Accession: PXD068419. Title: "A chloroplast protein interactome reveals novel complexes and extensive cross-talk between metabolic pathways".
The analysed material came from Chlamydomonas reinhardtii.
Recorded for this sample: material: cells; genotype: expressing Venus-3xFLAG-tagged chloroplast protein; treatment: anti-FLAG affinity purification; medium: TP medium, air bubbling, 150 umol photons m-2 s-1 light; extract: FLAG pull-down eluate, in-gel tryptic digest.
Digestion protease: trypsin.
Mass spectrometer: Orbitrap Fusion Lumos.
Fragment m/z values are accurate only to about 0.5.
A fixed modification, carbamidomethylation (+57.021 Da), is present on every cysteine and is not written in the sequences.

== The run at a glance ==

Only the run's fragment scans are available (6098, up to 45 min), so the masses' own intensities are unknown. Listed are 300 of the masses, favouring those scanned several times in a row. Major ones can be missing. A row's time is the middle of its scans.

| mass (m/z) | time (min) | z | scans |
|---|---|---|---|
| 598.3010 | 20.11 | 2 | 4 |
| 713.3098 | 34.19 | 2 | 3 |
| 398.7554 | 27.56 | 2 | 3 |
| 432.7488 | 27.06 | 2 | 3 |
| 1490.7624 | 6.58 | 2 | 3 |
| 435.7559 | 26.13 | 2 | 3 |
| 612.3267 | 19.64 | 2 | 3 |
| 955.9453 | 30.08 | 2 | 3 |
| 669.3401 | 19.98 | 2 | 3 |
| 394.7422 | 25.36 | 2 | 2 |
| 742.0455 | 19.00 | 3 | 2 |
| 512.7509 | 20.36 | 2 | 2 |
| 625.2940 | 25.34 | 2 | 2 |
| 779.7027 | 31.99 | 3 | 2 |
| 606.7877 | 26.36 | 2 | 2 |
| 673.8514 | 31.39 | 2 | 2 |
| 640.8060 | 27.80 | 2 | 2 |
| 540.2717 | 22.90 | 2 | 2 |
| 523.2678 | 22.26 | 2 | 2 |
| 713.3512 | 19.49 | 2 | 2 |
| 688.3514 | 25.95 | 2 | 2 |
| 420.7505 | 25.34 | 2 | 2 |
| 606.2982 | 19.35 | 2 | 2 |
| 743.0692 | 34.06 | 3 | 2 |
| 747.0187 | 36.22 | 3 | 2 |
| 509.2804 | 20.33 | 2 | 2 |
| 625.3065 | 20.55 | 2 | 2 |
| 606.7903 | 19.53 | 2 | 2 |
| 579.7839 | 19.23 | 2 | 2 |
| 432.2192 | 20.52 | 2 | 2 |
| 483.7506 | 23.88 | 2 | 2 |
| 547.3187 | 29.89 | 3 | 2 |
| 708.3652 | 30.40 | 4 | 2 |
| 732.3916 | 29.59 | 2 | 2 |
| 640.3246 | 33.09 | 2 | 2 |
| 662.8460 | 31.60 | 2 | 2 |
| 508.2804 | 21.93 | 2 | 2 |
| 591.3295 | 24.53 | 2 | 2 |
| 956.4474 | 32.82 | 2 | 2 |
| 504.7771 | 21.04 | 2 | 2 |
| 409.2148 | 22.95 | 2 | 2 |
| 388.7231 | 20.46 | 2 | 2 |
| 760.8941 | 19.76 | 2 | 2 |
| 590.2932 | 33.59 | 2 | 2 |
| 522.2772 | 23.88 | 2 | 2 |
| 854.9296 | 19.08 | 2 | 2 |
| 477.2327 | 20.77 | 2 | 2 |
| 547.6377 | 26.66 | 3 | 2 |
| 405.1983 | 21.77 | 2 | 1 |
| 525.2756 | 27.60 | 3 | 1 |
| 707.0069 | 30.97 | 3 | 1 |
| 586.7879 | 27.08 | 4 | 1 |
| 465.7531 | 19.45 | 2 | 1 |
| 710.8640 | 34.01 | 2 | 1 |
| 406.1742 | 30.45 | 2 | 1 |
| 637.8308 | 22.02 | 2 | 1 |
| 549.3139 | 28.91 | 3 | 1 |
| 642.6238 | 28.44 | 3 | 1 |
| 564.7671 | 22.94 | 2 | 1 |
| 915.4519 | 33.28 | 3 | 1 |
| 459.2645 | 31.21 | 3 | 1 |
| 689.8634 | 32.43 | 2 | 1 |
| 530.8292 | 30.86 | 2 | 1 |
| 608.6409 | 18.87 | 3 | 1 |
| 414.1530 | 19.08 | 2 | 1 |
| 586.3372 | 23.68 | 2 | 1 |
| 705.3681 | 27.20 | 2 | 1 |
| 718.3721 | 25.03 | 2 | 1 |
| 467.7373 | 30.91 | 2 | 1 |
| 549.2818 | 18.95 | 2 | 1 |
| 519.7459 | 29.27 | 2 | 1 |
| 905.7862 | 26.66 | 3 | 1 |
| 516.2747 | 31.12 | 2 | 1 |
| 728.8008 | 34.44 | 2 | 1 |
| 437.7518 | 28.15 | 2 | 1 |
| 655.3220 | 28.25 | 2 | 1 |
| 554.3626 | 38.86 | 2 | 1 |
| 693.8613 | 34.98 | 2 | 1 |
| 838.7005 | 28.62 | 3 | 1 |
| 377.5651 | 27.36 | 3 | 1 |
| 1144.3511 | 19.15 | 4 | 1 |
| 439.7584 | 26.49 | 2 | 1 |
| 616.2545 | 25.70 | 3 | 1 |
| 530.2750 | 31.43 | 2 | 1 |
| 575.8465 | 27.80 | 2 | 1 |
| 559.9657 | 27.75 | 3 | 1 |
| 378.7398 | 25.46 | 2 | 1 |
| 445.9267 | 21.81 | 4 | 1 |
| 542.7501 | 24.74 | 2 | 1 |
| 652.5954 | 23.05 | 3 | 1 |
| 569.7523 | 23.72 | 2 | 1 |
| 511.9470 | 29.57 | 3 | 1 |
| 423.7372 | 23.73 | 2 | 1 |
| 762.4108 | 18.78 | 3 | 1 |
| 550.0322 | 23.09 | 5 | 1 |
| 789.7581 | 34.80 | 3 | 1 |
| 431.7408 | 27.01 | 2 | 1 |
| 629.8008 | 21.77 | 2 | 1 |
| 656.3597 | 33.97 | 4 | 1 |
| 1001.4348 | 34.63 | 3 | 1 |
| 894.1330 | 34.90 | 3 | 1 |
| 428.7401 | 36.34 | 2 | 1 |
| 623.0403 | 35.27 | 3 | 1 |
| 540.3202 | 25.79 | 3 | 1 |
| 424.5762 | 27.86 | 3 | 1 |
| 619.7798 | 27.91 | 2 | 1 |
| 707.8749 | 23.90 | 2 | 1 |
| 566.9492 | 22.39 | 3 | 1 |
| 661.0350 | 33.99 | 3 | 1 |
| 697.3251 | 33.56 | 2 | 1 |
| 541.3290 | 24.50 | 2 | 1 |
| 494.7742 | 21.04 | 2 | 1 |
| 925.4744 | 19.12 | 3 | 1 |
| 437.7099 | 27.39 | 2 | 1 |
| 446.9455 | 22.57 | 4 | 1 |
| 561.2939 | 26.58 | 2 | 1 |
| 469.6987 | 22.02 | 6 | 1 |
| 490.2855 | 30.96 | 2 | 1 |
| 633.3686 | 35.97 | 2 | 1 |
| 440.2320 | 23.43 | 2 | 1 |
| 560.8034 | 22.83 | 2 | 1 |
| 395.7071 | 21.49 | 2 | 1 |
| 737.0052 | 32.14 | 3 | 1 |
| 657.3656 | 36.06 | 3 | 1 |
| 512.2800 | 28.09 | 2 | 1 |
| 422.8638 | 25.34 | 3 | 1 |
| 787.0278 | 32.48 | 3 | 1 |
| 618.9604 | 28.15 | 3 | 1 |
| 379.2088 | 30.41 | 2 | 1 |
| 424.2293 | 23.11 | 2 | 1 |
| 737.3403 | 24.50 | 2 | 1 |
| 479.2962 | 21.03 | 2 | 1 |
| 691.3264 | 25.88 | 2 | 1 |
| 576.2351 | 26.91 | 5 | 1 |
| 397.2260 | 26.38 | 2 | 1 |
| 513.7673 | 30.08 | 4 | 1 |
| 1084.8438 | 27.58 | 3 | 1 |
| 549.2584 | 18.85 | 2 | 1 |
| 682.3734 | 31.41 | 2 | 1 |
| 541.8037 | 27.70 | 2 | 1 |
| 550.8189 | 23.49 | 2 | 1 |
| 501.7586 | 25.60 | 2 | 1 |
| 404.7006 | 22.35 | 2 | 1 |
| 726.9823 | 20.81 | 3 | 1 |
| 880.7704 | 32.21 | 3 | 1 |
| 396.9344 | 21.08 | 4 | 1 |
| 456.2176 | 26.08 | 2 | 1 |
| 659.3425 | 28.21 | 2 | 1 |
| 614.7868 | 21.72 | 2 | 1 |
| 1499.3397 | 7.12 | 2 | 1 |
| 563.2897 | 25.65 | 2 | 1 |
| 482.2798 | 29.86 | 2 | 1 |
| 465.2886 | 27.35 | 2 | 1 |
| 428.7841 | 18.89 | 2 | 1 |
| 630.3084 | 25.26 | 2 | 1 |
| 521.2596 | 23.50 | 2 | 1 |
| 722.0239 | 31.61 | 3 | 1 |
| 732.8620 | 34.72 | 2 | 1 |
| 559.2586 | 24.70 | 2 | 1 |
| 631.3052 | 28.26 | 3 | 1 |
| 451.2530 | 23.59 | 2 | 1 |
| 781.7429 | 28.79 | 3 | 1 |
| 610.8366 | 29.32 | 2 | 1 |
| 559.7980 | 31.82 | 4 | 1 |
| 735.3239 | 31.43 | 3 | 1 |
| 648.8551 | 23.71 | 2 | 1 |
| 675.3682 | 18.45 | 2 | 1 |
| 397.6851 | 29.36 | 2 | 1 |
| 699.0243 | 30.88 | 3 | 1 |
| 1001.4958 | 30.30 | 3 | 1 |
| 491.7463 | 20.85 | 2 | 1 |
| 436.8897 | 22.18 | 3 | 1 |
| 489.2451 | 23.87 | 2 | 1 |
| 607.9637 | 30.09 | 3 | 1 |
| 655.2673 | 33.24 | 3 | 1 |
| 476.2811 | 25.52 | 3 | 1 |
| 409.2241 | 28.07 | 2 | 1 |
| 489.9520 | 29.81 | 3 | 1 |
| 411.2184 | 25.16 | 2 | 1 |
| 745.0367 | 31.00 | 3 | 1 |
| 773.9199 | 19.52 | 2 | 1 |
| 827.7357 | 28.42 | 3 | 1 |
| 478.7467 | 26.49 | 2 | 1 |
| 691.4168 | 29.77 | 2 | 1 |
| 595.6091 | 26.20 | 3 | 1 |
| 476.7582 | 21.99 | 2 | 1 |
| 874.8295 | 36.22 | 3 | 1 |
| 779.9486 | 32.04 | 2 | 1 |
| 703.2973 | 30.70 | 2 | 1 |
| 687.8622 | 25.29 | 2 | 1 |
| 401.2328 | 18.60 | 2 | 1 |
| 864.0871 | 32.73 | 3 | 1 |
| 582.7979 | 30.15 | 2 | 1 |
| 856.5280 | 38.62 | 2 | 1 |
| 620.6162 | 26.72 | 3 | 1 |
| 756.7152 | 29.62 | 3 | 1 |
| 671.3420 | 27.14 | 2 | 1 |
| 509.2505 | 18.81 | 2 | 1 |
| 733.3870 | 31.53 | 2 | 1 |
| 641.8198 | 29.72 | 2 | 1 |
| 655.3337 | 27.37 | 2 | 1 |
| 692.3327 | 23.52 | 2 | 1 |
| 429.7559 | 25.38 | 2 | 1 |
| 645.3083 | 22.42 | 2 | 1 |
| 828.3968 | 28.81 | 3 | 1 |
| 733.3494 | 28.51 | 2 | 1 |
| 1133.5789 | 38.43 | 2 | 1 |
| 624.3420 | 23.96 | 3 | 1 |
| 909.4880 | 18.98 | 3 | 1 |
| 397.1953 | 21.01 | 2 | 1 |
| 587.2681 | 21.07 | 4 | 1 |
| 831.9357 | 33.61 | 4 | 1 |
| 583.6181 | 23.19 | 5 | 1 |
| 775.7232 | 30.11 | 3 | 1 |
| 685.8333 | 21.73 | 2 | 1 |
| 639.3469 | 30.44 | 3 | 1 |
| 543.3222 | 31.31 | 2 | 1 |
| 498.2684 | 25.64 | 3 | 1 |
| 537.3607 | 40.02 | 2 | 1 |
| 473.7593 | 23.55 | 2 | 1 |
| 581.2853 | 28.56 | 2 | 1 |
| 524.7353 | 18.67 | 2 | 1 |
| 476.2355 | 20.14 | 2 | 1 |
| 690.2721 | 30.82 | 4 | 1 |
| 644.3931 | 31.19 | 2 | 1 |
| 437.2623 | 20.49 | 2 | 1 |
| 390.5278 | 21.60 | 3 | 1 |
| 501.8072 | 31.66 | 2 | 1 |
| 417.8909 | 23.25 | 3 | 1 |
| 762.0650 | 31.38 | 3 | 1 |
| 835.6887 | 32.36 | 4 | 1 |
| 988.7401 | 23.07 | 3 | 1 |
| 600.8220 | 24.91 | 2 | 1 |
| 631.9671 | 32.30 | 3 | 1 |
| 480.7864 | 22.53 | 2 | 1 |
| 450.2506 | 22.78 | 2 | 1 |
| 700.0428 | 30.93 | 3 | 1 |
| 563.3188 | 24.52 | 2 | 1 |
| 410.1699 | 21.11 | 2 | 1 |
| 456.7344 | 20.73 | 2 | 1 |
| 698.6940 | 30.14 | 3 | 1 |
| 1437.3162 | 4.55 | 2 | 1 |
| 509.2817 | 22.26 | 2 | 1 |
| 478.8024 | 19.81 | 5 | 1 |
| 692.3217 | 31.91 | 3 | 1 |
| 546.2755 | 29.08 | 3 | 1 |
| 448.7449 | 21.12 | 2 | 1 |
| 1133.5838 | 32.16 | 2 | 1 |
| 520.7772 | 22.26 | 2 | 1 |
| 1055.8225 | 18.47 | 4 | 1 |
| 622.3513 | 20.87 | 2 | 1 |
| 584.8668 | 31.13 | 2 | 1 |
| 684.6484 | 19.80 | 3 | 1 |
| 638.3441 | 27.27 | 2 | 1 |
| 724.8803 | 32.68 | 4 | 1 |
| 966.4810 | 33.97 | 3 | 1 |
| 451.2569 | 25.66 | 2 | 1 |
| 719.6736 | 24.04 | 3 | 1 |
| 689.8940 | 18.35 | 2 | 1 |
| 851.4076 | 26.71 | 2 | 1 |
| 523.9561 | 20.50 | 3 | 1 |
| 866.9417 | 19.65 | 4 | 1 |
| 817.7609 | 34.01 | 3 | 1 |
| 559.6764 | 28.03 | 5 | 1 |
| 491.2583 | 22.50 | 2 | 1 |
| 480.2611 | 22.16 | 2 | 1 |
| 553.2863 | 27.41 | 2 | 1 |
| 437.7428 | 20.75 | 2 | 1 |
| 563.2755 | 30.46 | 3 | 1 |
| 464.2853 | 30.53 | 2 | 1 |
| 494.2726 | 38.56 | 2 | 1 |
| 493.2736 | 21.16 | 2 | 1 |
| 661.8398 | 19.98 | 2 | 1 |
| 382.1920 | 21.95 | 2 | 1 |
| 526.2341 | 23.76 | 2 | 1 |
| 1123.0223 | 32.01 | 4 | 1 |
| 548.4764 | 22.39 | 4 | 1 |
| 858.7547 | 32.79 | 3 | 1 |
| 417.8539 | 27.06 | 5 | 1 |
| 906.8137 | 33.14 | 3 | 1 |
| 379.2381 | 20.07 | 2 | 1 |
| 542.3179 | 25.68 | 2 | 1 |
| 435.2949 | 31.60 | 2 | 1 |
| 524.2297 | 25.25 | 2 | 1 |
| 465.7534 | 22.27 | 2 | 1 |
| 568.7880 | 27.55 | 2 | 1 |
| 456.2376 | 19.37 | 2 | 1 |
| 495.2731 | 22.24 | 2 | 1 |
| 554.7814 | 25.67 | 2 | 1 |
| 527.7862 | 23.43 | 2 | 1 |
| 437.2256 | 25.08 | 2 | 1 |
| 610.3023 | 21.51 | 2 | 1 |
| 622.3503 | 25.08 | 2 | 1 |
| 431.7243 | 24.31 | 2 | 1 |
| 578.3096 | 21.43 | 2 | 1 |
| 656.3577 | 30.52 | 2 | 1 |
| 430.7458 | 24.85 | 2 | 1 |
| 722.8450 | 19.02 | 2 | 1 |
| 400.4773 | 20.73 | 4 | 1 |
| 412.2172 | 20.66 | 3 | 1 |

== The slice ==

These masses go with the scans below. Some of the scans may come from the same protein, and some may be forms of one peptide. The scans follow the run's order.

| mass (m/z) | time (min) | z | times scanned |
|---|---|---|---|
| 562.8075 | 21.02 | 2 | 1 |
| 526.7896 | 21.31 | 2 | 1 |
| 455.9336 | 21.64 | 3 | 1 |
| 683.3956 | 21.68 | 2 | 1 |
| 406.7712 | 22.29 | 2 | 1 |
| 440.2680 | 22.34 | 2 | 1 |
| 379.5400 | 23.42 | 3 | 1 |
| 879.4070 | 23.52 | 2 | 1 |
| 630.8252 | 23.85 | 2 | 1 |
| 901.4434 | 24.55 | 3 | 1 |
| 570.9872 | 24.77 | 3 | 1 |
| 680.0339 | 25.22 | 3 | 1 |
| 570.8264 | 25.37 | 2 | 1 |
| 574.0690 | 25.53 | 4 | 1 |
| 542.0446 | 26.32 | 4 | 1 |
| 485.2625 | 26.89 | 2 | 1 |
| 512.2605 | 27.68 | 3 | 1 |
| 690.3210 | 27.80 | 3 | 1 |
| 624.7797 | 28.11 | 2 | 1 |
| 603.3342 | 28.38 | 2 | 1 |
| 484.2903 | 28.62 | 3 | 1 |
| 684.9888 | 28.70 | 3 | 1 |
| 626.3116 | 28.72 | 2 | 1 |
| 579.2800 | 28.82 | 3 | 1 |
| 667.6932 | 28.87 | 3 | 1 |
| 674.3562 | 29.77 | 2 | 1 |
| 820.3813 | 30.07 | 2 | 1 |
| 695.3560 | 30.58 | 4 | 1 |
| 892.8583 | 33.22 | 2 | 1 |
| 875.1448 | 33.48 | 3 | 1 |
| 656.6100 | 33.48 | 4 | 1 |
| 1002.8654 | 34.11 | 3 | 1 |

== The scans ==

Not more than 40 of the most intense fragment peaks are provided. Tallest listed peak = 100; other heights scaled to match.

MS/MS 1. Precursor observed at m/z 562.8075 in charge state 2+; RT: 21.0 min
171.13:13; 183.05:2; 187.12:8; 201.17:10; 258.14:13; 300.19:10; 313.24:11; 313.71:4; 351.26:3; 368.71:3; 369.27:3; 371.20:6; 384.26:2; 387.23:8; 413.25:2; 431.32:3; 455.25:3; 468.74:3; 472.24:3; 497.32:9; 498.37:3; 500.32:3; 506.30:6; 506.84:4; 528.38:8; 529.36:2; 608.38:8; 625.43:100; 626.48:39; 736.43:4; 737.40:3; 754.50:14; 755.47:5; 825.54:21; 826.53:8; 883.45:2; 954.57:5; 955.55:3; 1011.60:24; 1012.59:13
Peaks accounted for: 431.32: y3+, 528.38: y4+, 625.43: y5+, 313.24: y5++, 754.50: y6+, 825.54: y7+, 954.57: y8+, 1011.60: y9+, 506.30: y9++, 171.13: b2+, 300.19: b3+, 371.20: b4+, 500.32: b5+, 258.14: y2-NH3+, 608.38: y5-NH3+, 736.43: y6-H2O+, 368.71: y6-H2O++, 497.32: y9-H2O++, 472.24: a5+, 529.36: y4+ isotope, 626.48: y5+ isotope, 755.47: y6+ isotope, 826.53: y7+ isotope, 955.55: y8+ isotope, 1012.59: y9+ isotope
Top hit: IGEAEPPRQK
Conf.: 0.99
Other contenders: none
From: Pherophorin domain-containing protein (CHLRE_06g258800v5, A0A2K3DMI5)

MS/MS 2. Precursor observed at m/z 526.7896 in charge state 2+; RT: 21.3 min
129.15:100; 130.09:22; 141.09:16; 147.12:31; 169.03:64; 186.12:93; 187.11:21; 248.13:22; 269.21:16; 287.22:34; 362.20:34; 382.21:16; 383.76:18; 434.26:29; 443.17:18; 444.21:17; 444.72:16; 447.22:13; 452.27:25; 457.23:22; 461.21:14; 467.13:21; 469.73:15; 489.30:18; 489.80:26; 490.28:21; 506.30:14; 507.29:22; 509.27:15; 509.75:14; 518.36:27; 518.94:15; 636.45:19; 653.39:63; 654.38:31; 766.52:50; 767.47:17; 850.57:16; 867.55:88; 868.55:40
Peaks accounted for: 147.12: y1+, 248.13: y2+, 362.20: y3+, 653.39: y5+, 766.52: y6+, 383.76: y6++, 867.55: y7+, 434.26: y7++, 186.12: b2+, 287.22: b3+, 129.15: y1-H2O+, 507.29: y4-H2O+, 169.03: b2-NH3+, 269.21: b3-H2O+, 382.21: b4-H2O+, 654.38: y5+ isotope, 767.47: y6+ isotope, 868.55: y7+ isotope
Top hit: GQTLKYNTK
Conf.: 0.99
Other contenders: none
From: 60S ribosomal protein L13 (CHLRE_14g630100v5, A8IUV7)

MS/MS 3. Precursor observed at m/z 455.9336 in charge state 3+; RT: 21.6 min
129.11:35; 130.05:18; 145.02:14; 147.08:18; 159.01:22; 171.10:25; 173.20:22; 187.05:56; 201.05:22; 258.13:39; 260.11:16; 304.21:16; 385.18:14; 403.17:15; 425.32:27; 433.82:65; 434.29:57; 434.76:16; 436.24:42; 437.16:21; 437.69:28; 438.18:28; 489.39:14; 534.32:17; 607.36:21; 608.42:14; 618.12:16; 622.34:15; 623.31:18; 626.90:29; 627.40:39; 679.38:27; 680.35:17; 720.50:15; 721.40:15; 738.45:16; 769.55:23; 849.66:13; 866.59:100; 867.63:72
Compared with scan 1, this peptide measures about 241.18 Da heavier. Shared peaks include that scan's b2+. Shifted by that mass, divided by the ion's charge: scan 1's y4+ to 769.55 (y6+ here), y5+ to 866.59 (y7+ here), y5++ to 433.82 (y7++ here), y9++ to 626.90 (y11++ here).
Peaks accounted for: 147.08: y1+, 260.11: y2+, 769.55: y6+, 385.18: y6++, 866.59: y7+, 433.82: y7++, 626.90: y11++, 171.10: b2+, 129.11: y1-H2O+, 867.63: y7+ isotope
Top hit: IGEAEPPRQKLK
Conf.: 0.99
Other contenders: none
From: Pherophorin domain-containing protein (CHLRE_06g258800v5, A0A2K3DMI5)

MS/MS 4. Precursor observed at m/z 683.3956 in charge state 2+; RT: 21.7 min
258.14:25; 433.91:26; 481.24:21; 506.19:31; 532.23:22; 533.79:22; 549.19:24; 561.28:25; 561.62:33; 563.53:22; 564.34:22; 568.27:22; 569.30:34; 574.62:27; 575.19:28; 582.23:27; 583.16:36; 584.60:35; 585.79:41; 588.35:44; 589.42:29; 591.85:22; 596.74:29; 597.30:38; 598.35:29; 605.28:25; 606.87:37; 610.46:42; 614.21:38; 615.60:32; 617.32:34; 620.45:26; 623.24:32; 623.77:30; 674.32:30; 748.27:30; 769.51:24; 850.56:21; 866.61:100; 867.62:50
The same neutral mass as scan 3, in a different charge state and at about the same time. Shared peaks include that scan's y6+, y7+ and y7++.
Peaks accounted for: 769.51: y6+, 866.61: y7+, 433.91: y7++, 533.79: y9++, 597.30: b6+, 850.56: b8+, 610.46: b11++, 674.32: parent-H2O++, 867.62: y7+ isotope
Top hit: IGEAEPPRQKLK
Conf.: 0.98
Other contenders: none
From: Pherophorin domain-containing protein (CHLRE_06g258800v5, A0A2K3DMI5)

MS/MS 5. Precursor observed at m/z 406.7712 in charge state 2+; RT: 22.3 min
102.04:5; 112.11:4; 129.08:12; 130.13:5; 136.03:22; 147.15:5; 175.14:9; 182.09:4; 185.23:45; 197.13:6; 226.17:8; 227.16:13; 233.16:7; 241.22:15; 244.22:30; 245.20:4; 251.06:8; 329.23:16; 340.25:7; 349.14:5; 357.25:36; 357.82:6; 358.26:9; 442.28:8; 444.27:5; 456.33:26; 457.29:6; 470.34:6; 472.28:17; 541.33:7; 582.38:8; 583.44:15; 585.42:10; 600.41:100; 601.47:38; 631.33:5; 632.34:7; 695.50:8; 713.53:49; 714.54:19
Peaks accounted for: 147.15: y1+, 244.22: y2+, 357.25: y3+, 600.41: y5+, 713.53: y6+, 456.33: b4+, 129.08: y1-H2O+, 226.17: y2-H2O+, 227.16: y2-NH3+, 340.25: y3-NH3+, 582.38: y5-H2O+, 583.44: y5-NH3+, 695.50: y6-H2O+, 185.23: a2+, 457.29: b4+ isotope, 601.47: y5+ isotope, 714.54: y6+ isotope
Top hit: VISRIPK
Conf.: 0.99
Other contenders: none
From: Pherophorin domain-containing protein (CHLRE_06g258800v5, A0A2K3DMI5)

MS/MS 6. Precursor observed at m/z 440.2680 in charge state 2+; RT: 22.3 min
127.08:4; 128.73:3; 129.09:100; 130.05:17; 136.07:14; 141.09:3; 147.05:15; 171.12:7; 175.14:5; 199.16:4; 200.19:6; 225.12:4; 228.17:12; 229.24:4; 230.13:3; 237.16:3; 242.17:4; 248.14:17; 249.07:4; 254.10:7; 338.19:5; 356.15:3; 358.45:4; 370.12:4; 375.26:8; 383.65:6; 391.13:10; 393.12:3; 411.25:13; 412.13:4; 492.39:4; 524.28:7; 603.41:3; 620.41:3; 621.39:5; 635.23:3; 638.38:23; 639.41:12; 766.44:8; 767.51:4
Peaks accounted for: 147.05: y1+, 248.14: y2+, 411.25: y3+, 524.28: y4+, 638.38: y5+, 766.44: y6+, 242.17: b2+, 356.15: b3+, 129.09: y1-H2O+, 393.12: y3-H2O+, 620.41: y5-H2O+, 621.39: y5-NH3+, 225.12: b2-NH3+, 338.19: b3-H2O+, 136.07: imm. Y, 412.13: y3+ isotope, 639.41: y5+ isotope, 767.51: y6+ isotope
Top hit: LKNLYTK
Conf.: 0.95
Other contenders: none
From: Large ribosomal subunit protein uL5c (rpl5, Q8HTL1)

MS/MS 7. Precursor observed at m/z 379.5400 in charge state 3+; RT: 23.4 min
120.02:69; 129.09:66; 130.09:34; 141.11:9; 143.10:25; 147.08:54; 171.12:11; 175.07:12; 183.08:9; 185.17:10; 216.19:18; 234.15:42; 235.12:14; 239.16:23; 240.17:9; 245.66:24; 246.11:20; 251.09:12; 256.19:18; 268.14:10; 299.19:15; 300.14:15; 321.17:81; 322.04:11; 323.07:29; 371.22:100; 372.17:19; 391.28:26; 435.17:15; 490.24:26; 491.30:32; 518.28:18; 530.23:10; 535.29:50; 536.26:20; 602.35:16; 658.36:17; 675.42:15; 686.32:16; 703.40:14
Peaks accounted for: 147.08: y1+, 234.15: y2+, 321.17: y3+, 491.30: y5+, 246.11: y5++, 256.19: b2+, 371.22: b3+, 518.28: b4+, 703.40: b6+, 216.19: y2-H2O+, 602.35: y6-NH3+, 239.16: b2-NH3+, 490.24: a4+, 120.02: imm. F, 372.17: b3+ isotope
Top hit: VRDFQGISSK
Conf.: 0.99
Other contenders: none
From: Large ribosomal subunit protein uL5c (rpl5, Q8HTL1)

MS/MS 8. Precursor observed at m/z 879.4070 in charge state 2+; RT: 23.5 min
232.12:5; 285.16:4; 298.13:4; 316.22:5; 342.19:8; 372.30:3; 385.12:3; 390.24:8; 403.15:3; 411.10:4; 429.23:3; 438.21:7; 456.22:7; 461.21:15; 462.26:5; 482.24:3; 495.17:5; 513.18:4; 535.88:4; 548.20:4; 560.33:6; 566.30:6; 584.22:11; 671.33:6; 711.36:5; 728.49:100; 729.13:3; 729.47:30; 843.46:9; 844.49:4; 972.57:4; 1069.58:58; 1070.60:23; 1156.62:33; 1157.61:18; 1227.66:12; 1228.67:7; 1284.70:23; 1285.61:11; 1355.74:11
Peaks accounted for: 232.12: y2+, 390.24: y4+, 461.21: y5+, 560.33: y6+, 728.49: y8+, 843.46: y9+, 972.57: y10+, 1069.58: y11+, 1156.62: y12+, 1227.66: y13+, 1284.70: y14+, 1355.74: y15+, 403.15: b6+, 372.30: y4-H2O+, 711.36: y8-NH3+, 298.13: b5-H2O+, 385.12: b6-H2O+, 456.22: b7-H2O+, 513.18: b8-H2O+, 584.22: b9-H2O+, 671.33: b10-H2O+, 462.26: y5+ isotope, 844.49: y9+ isotope, 1070.60: y11+ isotope, 1157.61: y12+ isotope, 1228.67: y13+ isotope, 1285.61: y14+ isotope
Top hit: GGGSGSAGASPEDPAVAGTGR
Conf.: 0.99
Other contenders: none
From: Tubulin--tyrosine ligase-like protein 5 (CHLRE_12g547700v5, A0A2K3D6E6)

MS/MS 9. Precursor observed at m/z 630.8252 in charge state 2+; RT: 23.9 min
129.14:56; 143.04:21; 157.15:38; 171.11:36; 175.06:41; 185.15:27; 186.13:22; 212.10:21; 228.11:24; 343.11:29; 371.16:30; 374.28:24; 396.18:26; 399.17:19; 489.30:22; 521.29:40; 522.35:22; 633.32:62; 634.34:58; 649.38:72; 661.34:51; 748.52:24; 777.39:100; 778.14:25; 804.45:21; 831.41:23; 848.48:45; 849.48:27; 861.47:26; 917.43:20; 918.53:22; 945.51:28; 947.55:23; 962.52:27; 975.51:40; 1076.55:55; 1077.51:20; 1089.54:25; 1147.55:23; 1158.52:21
Peaks accounted for: 175.06: y1+, 374.28: y3+, 521.29: y4+, 649.38: y5+, 777.39: y6+, 848.48: y7+, 962.52: y8+, 1076.55: y9+, 1147.55: y10+, 185.15: b2+, 831.41: y7-NH3+, 945.51: y8-NH3+, 396.18: b4-NH3+, 157.15: a2+ or y1-H2O+, 849.48: y7+ isotope, 1077.51: y9+ isotope
Top hit: IANNAQQFAQR
Conf.: 0.99
Other contenders: none
From: Glycosyl transferase CAP10 domain-containing protein (CHLRE_09g413900v5, A0A2K3DFT8)

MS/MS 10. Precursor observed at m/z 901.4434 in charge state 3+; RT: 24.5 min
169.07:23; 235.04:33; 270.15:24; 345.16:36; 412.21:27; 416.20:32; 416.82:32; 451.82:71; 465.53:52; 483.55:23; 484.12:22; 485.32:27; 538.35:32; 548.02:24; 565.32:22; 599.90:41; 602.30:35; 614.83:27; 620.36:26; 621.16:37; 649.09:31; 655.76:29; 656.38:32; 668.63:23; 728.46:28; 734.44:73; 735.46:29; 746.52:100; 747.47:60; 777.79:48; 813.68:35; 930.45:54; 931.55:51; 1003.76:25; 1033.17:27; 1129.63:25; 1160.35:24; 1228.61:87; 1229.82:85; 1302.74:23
Peaks accounted for: 548.02: y6+, 649.09: y7+, 746.52: y8+, 1228.61: y13+, 614.83: y13++, 235.04: b2+, 620.36: b6+, 734.44: b8+, 416.20: b9++, 930.45: b10+, 1129.63: b12+, 565.32: b12++, 728.46: y8-H2O+, 1033.17: y22-H2O++, 345.16: b3-H2O+, 602.30: b6-H2O+, 735.46: b8+ isotope, 747.47: y8+ isotope
Top hit: HPQSAVGGPVQASEEPEANAPTTSAAAK
Conf.: 0.90
Other contenders: none
From: Tubulin--tyrosine ligase-like protein 5 (CHLRE_12g547700v5, A0A2K3D6E6)

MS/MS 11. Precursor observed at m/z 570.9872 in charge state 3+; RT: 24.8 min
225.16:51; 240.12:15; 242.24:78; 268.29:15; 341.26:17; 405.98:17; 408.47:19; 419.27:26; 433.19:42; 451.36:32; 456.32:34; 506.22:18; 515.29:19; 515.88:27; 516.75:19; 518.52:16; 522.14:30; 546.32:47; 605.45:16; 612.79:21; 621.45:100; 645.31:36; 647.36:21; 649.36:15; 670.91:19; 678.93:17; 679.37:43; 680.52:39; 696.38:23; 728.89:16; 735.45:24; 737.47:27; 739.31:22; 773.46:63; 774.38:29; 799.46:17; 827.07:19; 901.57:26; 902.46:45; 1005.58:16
Peaks accounted for: 433.19: y5+, 546.32: y6+, 645.31: y7+, 773.46: y9+, 901.57: y10+, 451.36: y10++, 515.29: y11++, 621.45: y13++, 678.93: y14++, 735.45: y15++, 799.46: y16++, 242.24: b2+, 405.98: b7++, 225.16: b2-NH3+, 774.38: y9+ isotope
Top hit: LQIDPDKKGAVIGSGGR
Conf.: 0.99
Other contenders: none
From: polyribonucleotide nucleotidyltransferase (PNP, Q1G2Y1)

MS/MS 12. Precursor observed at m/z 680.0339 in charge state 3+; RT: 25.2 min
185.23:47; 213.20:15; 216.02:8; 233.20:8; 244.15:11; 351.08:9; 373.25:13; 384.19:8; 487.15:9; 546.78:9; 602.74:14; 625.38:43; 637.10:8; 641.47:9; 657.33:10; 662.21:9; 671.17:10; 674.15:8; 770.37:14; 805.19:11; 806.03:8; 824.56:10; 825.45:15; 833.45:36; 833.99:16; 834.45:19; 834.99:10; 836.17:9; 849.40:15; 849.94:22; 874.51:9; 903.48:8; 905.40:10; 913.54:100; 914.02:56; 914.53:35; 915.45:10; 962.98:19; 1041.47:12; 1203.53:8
Against scan 1, the neutral mass is about 913.48 Da heavier. Shared peaks include scan 1's y5+ and y7+. Shifted by that mass, divided by the ion's charge: scan 1's y9++ to 962.98 (y17++ here).
Peaks accounted for: 625.38: y5+, 825.45: y7+, 805.19: y14++, 833.45: y15++, 913.54: y16++, 962.98: y17++, 213.20: b2+, 373.25: b3+, 824.56: y15-H2O++, 185.23: a2+, 674.15: parent-H2O+++
Top hit: LVCGSQIRIGEAEPPRQK
Conf.: 0.90
Other contenders: none
From: Pherophorin domain-containing protein (CHLRE_06g258800v5, A0A2K3DMI5)

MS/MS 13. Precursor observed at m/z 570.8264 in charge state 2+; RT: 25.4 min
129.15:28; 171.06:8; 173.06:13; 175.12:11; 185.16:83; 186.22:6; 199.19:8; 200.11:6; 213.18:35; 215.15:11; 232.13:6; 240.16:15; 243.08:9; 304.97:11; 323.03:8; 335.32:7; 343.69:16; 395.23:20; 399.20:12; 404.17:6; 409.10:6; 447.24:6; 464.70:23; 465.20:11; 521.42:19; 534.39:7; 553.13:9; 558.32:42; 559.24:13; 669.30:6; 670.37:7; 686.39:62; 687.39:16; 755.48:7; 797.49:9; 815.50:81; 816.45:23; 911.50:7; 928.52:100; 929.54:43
Peaks accounted for: 175.12: y1+, 232.13: y2+, 395.23: y3+, 558.32: y4+, 686.39: y5+, 343.69: y5++, 815.50: y6+, 928.52: y7+, 464.70: y7++, 521.42: y8++, 213.18: b2+, 215.15: y2-NH3+, 669.30: y5-NH3+, 797.49: y6-H2O+, 399.20: y6-H2O++, 911.50: y7-NH3+, 185.16: a2+, 559.24: y4+ isotope, 687.39: y5+ isotope, 816.45: y6+ isotope, 929.54: y7+ isotope
Top hit: VIIEKYYGR
Conf.: 0.99
Other contenders: none
From: Uncharacterized protein (CHLRE_12g498250v5, A8JGK1)

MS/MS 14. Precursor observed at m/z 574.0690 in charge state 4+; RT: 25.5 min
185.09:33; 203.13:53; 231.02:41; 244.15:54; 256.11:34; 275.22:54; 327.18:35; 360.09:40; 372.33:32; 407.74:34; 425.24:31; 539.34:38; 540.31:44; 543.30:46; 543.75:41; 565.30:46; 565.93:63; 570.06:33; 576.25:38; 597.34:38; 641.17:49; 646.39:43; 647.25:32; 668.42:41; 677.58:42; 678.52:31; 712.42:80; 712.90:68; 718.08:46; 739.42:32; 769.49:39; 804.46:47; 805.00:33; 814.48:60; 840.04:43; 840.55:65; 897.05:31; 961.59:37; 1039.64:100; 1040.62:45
Peaks accounted for: 275.22: y2+, 646.39: y7+, 814.48: y9+, 1039.64: y12+, 712.42: y16++, 804.46: y18++, 840.04: y19++, 718.08: y23+++, 244.15: b3+, 597.34: b6-H2O+, 739.42: b8-H2O+, 1040.62: y12+ isotope
Top hit: AATEELAALAGKKPGAPAAGGADKK
Conf.: 0.90
Other contenders: none
From: glutamate--tRNA ligase (CHLRE_11g467547v5, A8JF35)

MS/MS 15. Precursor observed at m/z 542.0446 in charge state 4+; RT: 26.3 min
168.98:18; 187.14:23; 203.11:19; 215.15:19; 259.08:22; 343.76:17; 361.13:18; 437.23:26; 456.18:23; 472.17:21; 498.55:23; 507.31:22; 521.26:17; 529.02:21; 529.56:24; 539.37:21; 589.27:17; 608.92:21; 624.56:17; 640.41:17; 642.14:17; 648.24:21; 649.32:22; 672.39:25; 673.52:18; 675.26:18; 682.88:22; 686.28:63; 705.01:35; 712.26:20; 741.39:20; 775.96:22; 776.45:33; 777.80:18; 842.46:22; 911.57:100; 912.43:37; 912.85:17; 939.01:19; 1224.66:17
Relative to scan 14, this peptide measures about 128.10 Da lighter. Moved by the same mass, divided by the ion's charge: that scan's y12+ to 911.57 (y11+ here), y16++ to 648.24 (y15++ here), y19++ to 775.96 (y18++ here), y23+++ to 675.26 (y22+++ here).
Peaks accounted for: 589.27: y7+, 911.57: y11+, 456.18: y11++, 1224.66: y14+, 648.24: y15++, 775.96: y18++, 675.26: y22+++, 842.46: a9+, 343.76: y8++ or b7++, 686.28: y8+ or b7+, 705.01: y16++ or b15++, 912.43: y11+ isotope
Top hit: AATEELAALAGKKPGAPAAGGADK
Conf.: 0.90
Other contenders: none
From: glutamate--tRNA ligase (CHLRE_11g467547v5, A8JF35)

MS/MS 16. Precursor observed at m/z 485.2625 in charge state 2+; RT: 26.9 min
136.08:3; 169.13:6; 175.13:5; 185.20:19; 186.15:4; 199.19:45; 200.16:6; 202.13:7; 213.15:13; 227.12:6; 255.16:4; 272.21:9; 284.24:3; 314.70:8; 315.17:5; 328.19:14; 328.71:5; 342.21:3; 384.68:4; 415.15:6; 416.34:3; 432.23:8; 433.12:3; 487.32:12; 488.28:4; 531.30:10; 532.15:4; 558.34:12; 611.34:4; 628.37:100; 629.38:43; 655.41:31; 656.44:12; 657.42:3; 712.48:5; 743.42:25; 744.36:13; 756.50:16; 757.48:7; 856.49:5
Peaks accounted for: 175.13: y1+, 272.21: y2+, 432.23: y3+, 531.30: y4+, 628.37: y5+, 314.70: y5++, 743.42: y6+, 856.49: y7+, 227.12: b2+, 342.21: b3+, 255.16: y2-NH3+, 415.15: y3-NH3+, 611.34: y5-NH3+, 199.19: a2+, 433.12: y3+ isotope, 532.15: y4+ isotope, 629.38: y5+ isotope, 744.36: y6+ isotope
Top hit: LIDPVCPR
Conf.: 0.99
Other contenders: none
From: glutamate--tRNA ligase (CHLRE_11g467547v5, A8JF35)

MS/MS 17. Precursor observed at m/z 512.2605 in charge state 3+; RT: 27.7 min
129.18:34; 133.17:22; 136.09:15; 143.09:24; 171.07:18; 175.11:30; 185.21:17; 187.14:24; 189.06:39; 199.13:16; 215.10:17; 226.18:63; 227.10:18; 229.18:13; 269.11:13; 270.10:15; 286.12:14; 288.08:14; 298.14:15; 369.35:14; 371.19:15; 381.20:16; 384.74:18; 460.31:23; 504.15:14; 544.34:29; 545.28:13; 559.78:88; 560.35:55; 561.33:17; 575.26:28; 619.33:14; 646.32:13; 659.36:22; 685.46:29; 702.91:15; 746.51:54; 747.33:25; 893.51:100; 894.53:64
Peaks accounted for: 175.11: y1+, 288.08: y2+, 544.34: y4+, 659.36: y5+, 746.51: y6+, 893.51: y7+, 559.78: y9++, 189.06: b2+, 171.07: b2-H2O+, 545.28: y4+ isotope, 747.33: y6+ isotope, 894.53: y7+ isotope
Top hit: MGLDPKFSDQQLR
Conf.: 0.99
Other contenders: none
From: Ribosomal protein (CHLRE_02g088900v5, A8I8Z4)

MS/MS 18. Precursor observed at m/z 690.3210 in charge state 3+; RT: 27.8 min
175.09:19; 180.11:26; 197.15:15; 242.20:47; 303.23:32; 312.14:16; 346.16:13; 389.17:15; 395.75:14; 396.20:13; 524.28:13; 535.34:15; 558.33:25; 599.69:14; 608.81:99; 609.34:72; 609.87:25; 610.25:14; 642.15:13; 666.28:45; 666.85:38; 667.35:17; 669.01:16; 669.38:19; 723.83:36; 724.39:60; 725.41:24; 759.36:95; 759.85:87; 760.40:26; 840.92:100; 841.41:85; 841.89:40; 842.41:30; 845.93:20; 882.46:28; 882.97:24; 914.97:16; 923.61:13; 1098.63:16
Peaks accounted for: 175.09: y1+, 303.23: y2+, 395.75: y6++, 558.33: y9++, 608.81: y10++, 666.28: y11++, 723.83: y12++, 759.36: y13++, 840.92: y14++, 242.20: b3+, 389.17: b4+, 312.14: b6++, 1098.63: y9-NH3+, 524.28: a5+
Top hit: AGLM[Oxidation]YADDTPVEAMREQR
Conf.: 0.99
Other contenders: none
From: glutamate--tRNA ligase (CHLRE_11g467547v5, A8JF35)

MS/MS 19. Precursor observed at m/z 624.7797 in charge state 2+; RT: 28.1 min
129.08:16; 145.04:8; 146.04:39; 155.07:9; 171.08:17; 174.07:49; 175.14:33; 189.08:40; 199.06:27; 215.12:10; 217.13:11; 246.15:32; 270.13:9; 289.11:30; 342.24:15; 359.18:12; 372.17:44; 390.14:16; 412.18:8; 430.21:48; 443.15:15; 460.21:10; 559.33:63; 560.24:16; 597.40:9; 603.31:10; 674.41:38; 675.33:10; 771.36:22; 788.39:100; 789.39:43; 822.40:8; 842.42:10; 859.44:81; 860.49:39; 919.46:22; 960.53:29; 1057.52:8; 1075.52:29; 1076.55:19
Peaks accounted for: 175.14: y1+, 246.15: y2+, 359.18: y3+, 430.21: y4+, 559.33: y5+, 674.41: y6+, 788.39: y7+, 859.44: y8+, 960.53: y9+, 1075.52: y10+, 174.07: b1+, 289.11: b2+, 390.14: b3+, 342.24: y3-NH3+, 412.18: y4-H2O+, 771.36: y7-NH3+, 842.42: y8-NH3+, 372.17: b3-H2O+, 443.15: b4-H2O+, 146.04: a1+, 1057.52: y10-H2O+ or b10-NH3+, 560.24: y5+ isotope, 675.33: y6+ isotope, 789.39: y7+ isotope, 860.49: y8+ isotope, 1076.55: y10+ isotope
Top hit: [Acetyl]-MDTANDEALAR
Conf.: 0.99
Other contenders: none
From: MPN domain-containing protein (CHLRE_03g176651v5, A0A2K3DXF9)

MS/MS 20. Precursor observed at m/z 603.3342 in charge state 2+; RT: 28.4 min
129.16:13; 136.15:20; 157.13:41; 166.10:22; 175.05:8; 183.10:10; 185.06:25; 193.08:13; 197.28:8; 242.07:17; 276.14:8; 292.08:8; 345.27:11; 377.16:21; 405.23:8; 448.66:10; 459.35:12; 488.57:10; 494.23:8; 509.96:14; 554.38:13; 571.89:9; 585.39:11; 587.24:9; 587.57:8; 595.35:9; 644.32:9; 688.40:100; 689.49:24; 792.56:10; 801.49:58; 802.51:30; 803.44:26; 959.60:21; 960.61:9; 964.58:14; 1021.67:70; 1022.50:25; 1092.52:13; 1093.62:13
Peaks accounted for: 175.05: y1+, 345.27: y3+, 459.35: y4+, 587.24: y5+, 688.40: y6+, 801.49: y7+, 964.58: y8+, 1021.67: y9+, 1092.52: y10+, 185.06: b2+, 242.07: b3+, 405.23: b4+, 157.13: a2+, 377.16: a4+, 136.15: imm. Y, 689.49: y6+ isotope, 802.51: y7+ isotope, 1022.50: y9+ isotope
Top hit: LAGYLTQNLGR
Conf.: 0.99
Other contenders: none
From: Histone deacetylase domain-containing protein (CHLRE_11g467751v5, A0A2K3D7W9)

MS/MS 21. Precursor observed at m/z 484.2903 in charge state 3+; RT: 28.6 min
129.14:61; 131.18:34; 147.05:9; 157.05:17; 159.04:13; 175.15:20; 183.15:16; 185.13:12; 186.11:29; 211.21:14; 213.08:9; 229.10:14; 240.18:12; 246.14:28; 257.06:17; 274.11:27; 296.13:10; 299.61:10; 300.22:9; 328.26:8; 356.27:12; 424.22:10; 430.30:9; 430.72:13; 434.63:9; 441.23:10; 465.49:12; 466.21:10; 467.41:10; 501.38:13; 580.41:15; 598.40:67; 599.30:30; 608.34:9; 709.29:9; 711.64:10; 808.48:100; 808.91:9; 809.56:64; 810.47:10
Peaks accounted for: 175.15: y1+, 246.14: y2+, 430.30: y4+, 501.38: y5+, 598.40: y6+, 356.27: y7++, 808.48: y8+, 274.11: b2+, 580.41: y6-H2O+, 599.30: y6+ isotope
Top hit: LCLAGKPLPAAIAR
Conf.: 0.99
Other contenders: none
From: MPN domain-containing protein (CHLRE_03g176651v5, A0A2K3DXF9)

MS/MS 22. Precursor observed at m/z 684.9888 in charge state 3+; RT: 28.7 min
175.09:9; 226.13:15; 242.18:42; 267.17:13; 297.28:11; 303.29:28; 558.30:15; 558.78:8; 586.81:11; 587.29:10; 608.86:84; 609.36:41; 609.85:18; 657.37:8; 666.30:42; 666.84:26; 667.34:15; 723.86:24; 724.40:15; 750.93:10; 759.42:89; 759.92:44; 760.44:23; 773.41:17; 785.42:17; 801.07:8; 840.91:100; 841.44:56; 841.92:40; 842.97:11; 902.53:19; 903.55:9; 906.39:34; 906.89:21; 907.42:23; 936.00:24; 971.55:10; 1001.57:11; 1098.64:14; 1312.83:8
Relative to scan 18, this peptide measures about 16.00 Da lighter. The peaks in common include scan 18's y1+, y2+, y9++, y10++, y11++, y12++, y13++ and y14++.
Peaks accounted for: 175.09: y1+, 303.29: y2+, 558.30: y9++, 608.86: y10++, 666.30: y11++, 723.86: y12++, 759.42: y13++, 840.91: y14++, 906.39: y15++, 242.18: b3+, 773.41: y6-NH3+, 902.53: y7-NH3+, 1001.57: y8-NH3+, 657.37: y11-H2O++, 903.55: y7-NH3+ isotope
Top hit: AGLMYADDTPVEAMREQR
Conf.: 0.99
Other contenders: none
From: glutamate--tRNA ligase (CHLRE_11g467547v5, A8JF35)

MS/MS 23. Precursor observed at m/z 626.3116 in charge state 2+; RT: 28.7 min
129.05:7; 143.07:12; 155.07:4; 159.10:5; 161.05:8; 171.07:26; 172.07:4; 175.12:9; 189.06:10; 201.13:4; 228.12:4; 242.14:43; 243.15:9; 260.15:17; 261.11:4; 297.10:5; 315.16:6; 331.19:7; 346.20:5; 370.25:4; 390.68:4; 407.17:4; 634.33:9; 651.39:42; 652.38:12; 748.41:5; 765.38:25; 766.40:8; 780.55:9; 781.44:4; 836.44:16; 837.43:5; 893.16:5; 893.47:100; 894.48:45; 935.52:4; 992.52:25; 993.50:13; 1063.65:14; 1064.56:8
Peaks accounted for: 175.12: y1+, 407.17: y3+, 651.39: y5+, 765.38: y6+, 836.44: y7+, 893.47: y8+, 992.52: y9+, 1063.65: y10+, 189.06: b2+, 260.15: b3+, 634.33: y5-NH3+, 748.41: y6-NH3+, 171.07: b2-H2O+, 242.14: b3-H2O+, 161.05: a2+, 331.19: a4+, 652.38: y5+ isotope, 766.40: y6+ isotope, 837.43: y7+ isotope, 894.48: y8+ isotope, 993.50: y9+ isotope, 1064.56: y10+ isotope
Top hit: TSAVGANPFTMR
Conf.: 0.99
Other contenders: none
From: Pherophorin domain-containing protein (CHLRE_10g452250v5, A8I011)

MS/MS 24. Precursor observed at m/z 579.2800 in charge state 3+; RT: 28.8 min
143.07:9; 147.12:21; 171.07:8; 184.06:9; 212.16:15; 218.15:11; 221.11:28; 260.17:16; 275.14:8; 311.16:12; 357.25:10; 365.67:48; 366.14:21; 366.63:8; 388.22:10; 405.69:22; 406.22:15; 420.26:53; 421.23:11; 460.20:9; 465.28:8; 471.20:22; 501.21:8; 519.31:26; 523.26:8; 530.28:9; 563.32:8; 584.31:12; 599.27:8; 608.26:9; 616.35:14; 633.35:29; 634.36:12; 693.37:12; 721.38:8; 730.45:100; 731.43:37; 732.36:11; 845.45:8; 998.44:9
Peaks accounted for: 147.12: y1+, 260.17: y2+, 420.26: y3+, 519.31: y4+, 633.35: y5+, 730.45: y6+, 365.67: y6++, 221.11: b2+, 608.26: b6+, 721.38: b7+, 501.21: y4-H2O+, 616.35: y5-NH3+, 998.44: y9-NH3+, 523.26: a5+, 693.37: a7+ or y13-NH3++, 421.23: y3+ isotope, 634.36: y5+ isotope, 731.43: y6+ isotope
Top hit: YGLGCGIGNNPNVCLK
Conf.: 0.99
Other contenders: none
From: Pherophorin domain-containing protein (CHLRE_06g258800v5, A0A2K3DMI5)

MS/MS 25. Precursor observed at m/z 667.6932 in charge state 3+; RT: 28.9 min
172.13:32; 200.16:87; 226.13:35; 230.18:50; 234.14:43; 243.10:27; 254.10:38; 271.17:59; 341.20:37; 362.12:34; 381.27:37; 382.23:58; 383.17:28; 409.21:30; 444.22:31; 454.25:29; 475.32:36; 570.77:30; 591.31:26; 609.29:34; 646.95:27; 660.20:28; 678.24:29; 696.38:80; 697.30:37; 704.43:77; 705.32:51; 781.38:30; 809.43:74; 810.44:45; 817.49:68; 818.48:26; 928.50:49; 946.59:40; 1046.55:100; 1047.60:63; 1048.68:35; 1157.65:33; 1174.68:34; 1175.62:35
Peaks accounted for: 234.14: y2+, 362.12: y3+, 475.32: y4+, 704.43: y6+, 817.49: y7+, 409.21: y7++, 1046.55: y9+, 1174.68: y10+, 200.16: b2+, 271.17: b3+, 254.10: b3-NH3+, 382.23: b4-NH3+, 609.29: b6-H2O+, 696.38: b7-H2O+, 809.43: b8-H2O+, 172.13: a2+, 243.10: a3+, 697.30: b7-H2O+ isotope, 810.44: b8-H2O+ isotope, 818.48: y7+ isotope, 1047.60: y9+ isotope
Top hit: QAAQIDSLQTQINDLKSK
Conf.: 0.99
Other contenders: none
From: Pherophorin domain-containing protein (CHLRE_10g452250v5, A8I011)

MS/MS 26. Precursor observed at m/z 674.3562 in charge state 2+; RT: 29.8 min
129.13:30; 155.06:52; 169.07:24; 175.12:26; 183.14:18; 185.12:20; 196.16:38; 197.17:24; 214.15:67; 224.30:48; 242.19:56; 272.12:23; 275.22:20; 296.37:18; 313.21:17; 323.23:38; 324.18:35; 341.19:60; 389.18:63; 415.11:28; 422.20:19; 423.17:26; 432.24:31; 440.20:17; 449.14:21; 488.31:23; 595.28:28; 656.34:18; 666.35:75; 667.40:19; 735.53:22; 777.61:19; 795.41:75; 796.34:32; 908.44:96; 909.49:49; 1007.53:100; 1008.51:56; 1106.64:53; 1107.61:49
Peaks accounted for: 175.12: y1+, 432.24: y3+, 595.28: y4+, 666.35: y5+, 795.41: y6+, 908.44: y7+, 1007.53: y8+, 1106.64: y9+, 242.19: b2+, 341.19: b3+, 440.20: b4+, 323.23: b3-H2O+, 422.20: b4-H2O+, 423.17: b4-NH3+, 735.53: b7-H2O+, 214.15: a2+, 313.21: a3+, 667.40: y5+ isotope, 796.34: y6+ isotope, 909.49: y7+ isotope, 1008.51: y8+ isotope
Top hit: QLVVIEAYPCR
Conf.: 0.99
Other contenders: none
From: MPN domain-containing protein (CHLRE_03g176651v5, A0A2K3DXF9)

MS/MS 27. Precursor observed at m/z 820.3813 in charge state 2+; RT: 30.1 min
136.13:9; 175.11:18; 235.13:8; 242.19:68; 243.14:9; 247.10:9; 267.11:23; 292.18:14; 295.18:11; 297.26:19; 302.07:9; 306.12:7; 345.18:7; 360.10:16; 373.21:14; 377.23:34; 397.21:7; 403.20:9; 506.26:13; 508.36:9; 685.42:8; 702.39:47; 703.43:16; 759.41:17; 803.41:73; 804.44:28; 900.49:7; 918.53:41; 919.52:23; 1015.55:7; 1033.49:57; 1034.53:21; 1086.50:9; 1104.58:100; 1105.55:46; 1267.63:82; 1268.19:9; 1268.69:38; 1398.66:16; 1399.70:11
Peaks accounted for: 175.11: y1+, 306.12: y2+, 377.23: y3+, 506.26: y4+, 702.39: y6+, 803.41: y7+, 918.53: y8+, 1033.49: y9+, 1104.58: y10+, 1267.63: y11+, 1398.66: y12+, 242.19: b3+, 373.21: b4+, 685.42: y6-NH3+, 900.49: y8-H2O+, 1015.55: y9-H2O+, 1086.50: y10-H2O+, 345.18: a4+, 508.36: a5+ or y9-H2O++, 136.13: imm. Y, 703.43: y6+ isotope, 804.44: y7+ isotope, 919.52: y8+ isotope, 1034.53: y9+ isotope, 1105.55: y10+ isotope, 1399.70: y12+ isotope
Top hit: AGLMYADDTPVEAMR
Conf.: 0.90
Other contenders: none
From: glutamate--tRNA ligase (CHLRE_11g467547v5, A8JF35)

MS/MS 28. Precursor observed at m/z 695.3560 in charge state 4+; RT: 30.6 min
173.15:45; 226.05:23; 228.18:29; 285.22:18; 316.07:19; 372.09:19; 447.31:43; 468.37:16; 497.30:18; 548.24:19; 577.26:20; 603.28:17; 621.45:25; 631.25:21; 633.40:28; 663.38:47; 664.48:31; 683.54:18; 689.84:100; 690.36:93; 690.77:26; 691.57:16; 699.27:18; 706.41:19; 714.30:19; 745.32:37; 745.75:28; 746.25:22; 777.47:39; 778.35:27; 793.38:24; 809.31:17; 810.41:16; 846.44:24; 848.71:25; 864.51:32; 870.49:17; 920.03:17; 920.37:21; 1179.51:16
Peaks accounted for: 663.38: y6+, 577.26: y10++, 689.84: y12++, 846.44: y15++, 548.24: y5-H2O+, 699.27: b7-H2O+, 1179.51: b22-H2O++, 173.15: a2+
Top hit: SINMGTLSGVQLAQPQTNFKPYGGNR
Conf.: 0.60
Other contenders: none
From: Uncharacterized protein (CHLRE_12g498250v5, A8JGK1), if the peptide is right

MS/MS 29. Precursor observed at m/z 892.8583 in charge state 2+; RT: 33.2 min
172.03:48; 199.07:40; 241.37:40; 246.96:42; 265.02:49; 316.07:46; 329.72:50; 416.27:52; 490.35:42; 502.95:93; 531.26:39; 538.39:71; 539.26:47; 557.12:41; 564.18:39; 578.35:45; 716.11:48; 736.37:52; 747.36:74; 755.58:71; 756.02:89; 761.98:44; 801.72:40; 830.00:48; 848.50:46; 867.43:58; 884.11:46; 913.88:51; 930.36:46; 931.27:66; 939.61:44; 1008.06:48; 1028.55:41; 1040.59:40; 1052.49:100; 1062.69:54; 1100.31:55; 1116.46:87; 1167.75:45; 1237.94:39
Peaks accounted for: 931.27: y7+, 1116.46: y9+, 265.02: b2+, 538.39: y4+ or b4+, 884.11: parent-H2O++
Top hit: YTSWMNAM[Oxidation]MDSFER
Conf.: 0.50
Other contenders: YTSWMNAMM[Oxidation]DSFER 0.40
From: Pherophorin domain-containing protein (CHLRE_06g258800v5, A0A2K3DMI5)

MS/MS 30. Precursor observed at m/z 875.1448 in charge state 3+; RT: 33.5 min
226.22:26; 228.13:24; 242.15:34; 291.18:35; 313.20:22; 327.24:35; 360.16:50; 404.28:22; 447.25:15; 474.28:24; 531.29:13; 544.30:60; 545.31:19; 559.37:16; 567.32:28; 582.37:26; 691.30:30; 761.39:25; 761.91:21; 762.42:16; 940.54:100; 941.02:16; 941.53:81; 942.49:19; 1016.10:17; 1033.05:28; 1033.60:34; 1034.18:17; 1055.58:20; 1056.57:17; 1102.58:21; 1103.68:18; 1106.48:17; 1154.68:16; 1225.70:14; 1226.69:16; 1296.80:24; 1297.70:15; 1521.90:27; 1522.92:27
Peaks accounted for: 291.18: y3+, 404.28: y4+, 567.32: y5+, 940.54: y8+, 1055.58: y9+, 1154.68: y10+, 1225.70: y11+, 1296.80: y12+, 1521.90: y14+, 761.39: y14++, 941.02: y17++, 1033.05: y19++, 1106.48: y20++, 242.15: b2+, 313.20: b3+, 559.37: b5+, 1102.58: b10+, 531.29: a5+, 691.30: b13-H2O++ or b13-NH3++, 1103.68: b10+ isotope, 1297.70: y12+ isotope, 1522.92: y14+ isotope
Top hit: LKAVFPSPFDPKAAVDPYLYLSGK
Conf.: 0.99
Other contenders: none
From: Pherophorin domain-containing protein (CHLRE_06g258800v5, A0A2K3DMI5)

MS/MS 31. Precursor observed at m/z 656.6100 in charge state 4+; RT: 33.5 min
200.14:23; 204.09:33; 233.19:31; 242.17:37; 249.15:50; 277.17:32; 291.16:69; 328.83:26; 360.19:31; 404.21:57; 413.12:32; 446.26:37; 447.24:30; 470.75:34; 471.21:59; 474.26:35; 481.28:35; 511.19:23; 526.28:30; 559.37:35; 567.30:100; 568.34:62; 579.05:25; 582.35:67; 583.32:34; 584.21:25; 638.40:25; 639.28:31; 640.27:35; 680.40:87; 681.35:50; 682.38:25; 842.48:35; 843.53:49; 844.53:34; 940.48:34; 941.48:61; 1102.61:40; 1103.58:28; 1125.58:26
Same neutral mass as scan 30, at another charge and at about the same time. Shared peaks include that scan's b2+, b5+, b10+, y3+, y4+, y5+, y8+ and y17++.
Peaks accounted for: 204.09: y2+, 291.16: y3+, 404.21: y4+, 567.30: y5+, 680.40: y6+, 843.53: y7+, 940.48: y8+, 470.75: y8++, 941.48: y17++, 242.17: b2+, 559.37: b5+, 328.83: b6++, 1102.61: b10+, 842.48: b16++, 638.40: b6-H2O+, 681.35: y6+ isotope, 1103.58: b10+ isotope
Top hit: LKAVFPSPFDPKAAVDPYLYLSGK
Conf.: 0.99
Other contenders: none
From: Pherophorin domain-containing protein (CHLRE_06g258800v5, A0A2K3DMI5)

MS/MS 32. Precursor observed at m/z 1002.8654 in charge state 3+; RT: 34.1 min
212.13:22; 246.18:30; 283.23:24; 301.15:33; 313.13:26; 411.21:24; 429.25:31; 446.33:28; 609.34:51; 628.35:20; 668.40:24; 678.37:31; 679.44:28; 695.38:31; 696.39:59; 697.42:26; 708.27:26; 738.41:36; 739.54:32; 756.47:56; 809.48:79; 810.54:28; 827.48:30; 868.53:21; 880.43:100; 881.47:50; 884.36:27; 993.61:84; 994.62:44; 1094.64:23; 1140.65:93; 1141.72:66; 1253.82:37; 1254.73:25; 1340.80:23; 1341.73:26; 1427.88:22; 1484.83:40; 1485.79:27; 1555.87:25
Peaks accounted for: 246.18: y2+, 446.33: y4+, 609.34: y5+, 738.41: y6+, 809.48: y7+, 993.61: y9+, 1140.65: y10+, 1253.82: y11+, 1340.80: y12+, 1427.88: y13+, 1484.83: y14+, 1555.87: y15+, 301.15: b4+, 429.25: b5+, 696.39: b8+, 283.23: b4-H2O+, 411.21: b5-H2O+, 678.37: b8-H2O+, 868.53: b20-H2O++, 668.40: a8+, 880.43: b10+ or y8+, 697.42: b8+ isotope, 810.54: y7+ isotope, 994.62: y9+ isotope, 1141.72: y10+ isotope, 1254.73: y11+ isotope, 1485.79: y14+ isotope
Top hit: AGATQGPLPSKDLSGAAGSSLFLAAEYSIVK
Conf.: 0.99
Other contenders: none
From: Pherophorin domain-containing protein (CHLRE_06g258800v5, A0A2K3DMI5)

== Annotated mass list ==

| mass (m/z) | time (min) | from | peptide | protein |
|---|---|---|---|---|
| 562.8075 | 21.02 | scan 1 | IGEAEPPRQK | Pherophorin domain-containing protein (A0A2K3DMI5) |
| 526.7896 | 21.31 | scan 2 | GQTLKYNTK | 60S ribosomal protein L13 (A8IUV7) |
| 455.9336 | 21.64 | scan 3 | IGEAEPPRQKLK | Pherophorin domain-containing protein (A0A2K3DMI5) |
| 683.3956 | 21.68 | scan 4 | IGEAEPPRQKLK | Pherophorin domain-containing protein (A0A2K3DMI5) |
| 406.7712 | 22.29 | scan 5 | VISRIPK | Pherophorin domain-containing protein (A0A2K3DMI5) |
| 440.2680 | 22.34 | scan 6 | LKNLYTK | rpl5 |
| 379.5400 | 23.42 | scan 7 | VRDFQGISSK | rpl5 |
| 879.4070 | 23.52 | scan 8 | GGGSGSAGASPEDPAVAGTGR | Tubulin--tyrosine ligase-like protein 5 (A0A2K3D6E6) |
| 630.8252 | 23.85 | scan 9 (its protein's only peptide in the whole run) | IANNAQQFAQR | Glycosyl transferase CAP10 domain-containing protein (A0A2K3DFT8) (rests on one peptide) |
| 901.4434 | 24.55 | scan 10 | HPQSAVGGPVQASEEPEANAPTTSAAAK | Tubulin--tyrosine ligase-like protein 5 (A0A2K3D6E6) |
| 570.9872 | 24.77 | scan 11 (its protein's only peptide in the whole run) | LQIDPDKKGAVIGSGGR | PNP (rests on one peptide) |
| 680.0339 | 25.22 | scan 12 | LVCGSQIRIGEAEPPRQK | Pherophorin domain-containing protein (A0A2K3DMI5) |
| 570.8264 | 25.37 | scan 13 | VIIEKYYGR | Uncharacterized protein (A8JGK1) |
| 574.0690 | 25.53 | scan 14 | AATEELAALAGKKPGAPAAGGADKK | glutamate--tRNA ligase (A8JF35) |
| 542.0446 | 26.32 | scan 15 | AATEELAALAGKKPGAPAAGGADK | glutamate--tRNA ligase (A8JF35) |
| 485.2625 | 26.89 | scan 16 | LIDPVCPR | glutamate--tRNA ligase (A8JF35) |
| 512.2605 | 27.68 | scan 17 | MGLDPKFSDQQLR | Ribosomal protein (A8I8Z4) |
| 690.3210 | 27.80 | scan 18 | AGLM[Oxidation]YADDTPVEAMREQR | glutamate--tRNA ligase (A8JF35) |
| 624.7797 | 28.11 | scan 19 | [Acetyl]-MDTANDEALAR | MPN domain-containing protein (A0A2K3DXF9) |
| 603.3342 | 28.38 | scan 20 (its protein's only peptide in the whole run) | LAGYLTQNLGR | Histone deacetylase domain-containing protein (A0A2K3D7W9) (rests on one peptide) |
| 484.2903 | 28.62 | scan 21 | LCLAGKPLPAAIAR | MPN domain-containing protein (A0A2K3DXF9) |
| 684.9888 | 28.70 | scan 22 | AGLMYADDTPVEAMREQR | glutamate--tRNA ligase (A8JF35) |
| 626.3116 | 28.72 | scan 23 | TSAVGANPFTMR | Pherophorin domain-containing protein (A8I011) |
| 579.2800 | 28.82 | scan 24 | YGLGCGIGNNPNVCLK | Pherophorin domain-containing protein (A0A2K3DMI5) |
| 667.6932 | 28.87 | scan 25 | QAAQIDSLQTQINDLKSK | Pherophorin domain-containing protein (A8I011) |
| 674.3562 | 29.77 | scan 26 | QLVVIEAYPCR | MPN domain-containing protein (A0A2K3DXF9) |
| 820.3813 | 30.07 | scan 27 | AGLMYADDTPVEAMR | glutamate--tRNA ligase (A8JF35) |
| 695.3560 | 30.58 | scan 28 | SINMGTLSGVQLAQPQTNFKPYGGNR (uncertain) | Uncharacterized protein (A8JGK1), if the peptide is right |
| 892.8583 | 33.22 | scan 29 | YTSWMNAM[Oxidation]MDSFER (site uncertain) | Pherophorin domain-containing protein (A0A2K3DMI5) |
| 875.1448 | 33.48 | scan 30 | LKAVFPSPFDPKAAVDPYLYLSGK | Pherophorin domain-containing protein (A0A2K3DMI5) |
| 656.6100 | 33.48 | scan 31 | LKAVFPSPFDPKAAVDPYLYLSGK | Pherophorin domain-containing protein (A0A2K3DMI5) |
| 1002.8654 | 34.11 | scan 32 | AGATQGPLPSKDLSGAAGSSLFLAAEYSIVK | Pherophorin domain-containing protein (A0A2K3DMI5) |

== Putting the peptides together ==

- Scans 1, 3, 4, 5, 12, 24, 29, 30, 31 and 32: 8 peptides of Pherophorin domain-containing protein (CHLRE_06g258800v5, A0A2K3DMI5). These scans cover residues 233-263, 405-420, 666-672, 874-887 and 1203-1244 of its 1259 residues.
- Scans 6 and 7: 2 peptides of Large ribosomal subunit protein uL5c (rpl5, Q8HTL1). These scans cover residues 5-11 and 112-121 of its 179 residues.
- Scans 8 and 10: 2 peptides of Tubulin--tyrosine ligase-like protein 5 (CHLRE_12g547700v5, A0A2K3D6E6). These scans cover residues 6-33 and 635-655 of its 696 residues.
- Scans 14, 15, 16, 18, 22 and 27: 5 peptides of glutamate--tRNA ligase (CHLRE_11g467547v5, A8JF35). These scans cover residues 162-186, 322-339 and 541-548 of its 763 residues.
- Scans 19, 21 and 26: 3 peptides of MPN domain-containing protein (CHLRE_03g176651v5, A0A2K3DXF9). These scans cover residues 1-11, 240-253 and 593-603 of its 1126 residues.
- Scans 23 and 25: 2 peptides of Pherophorin domain-containing protein (CHLRE_10g452250v5, A8I011). These scans cover residues 201-212 and 406-423 of its 639 residues.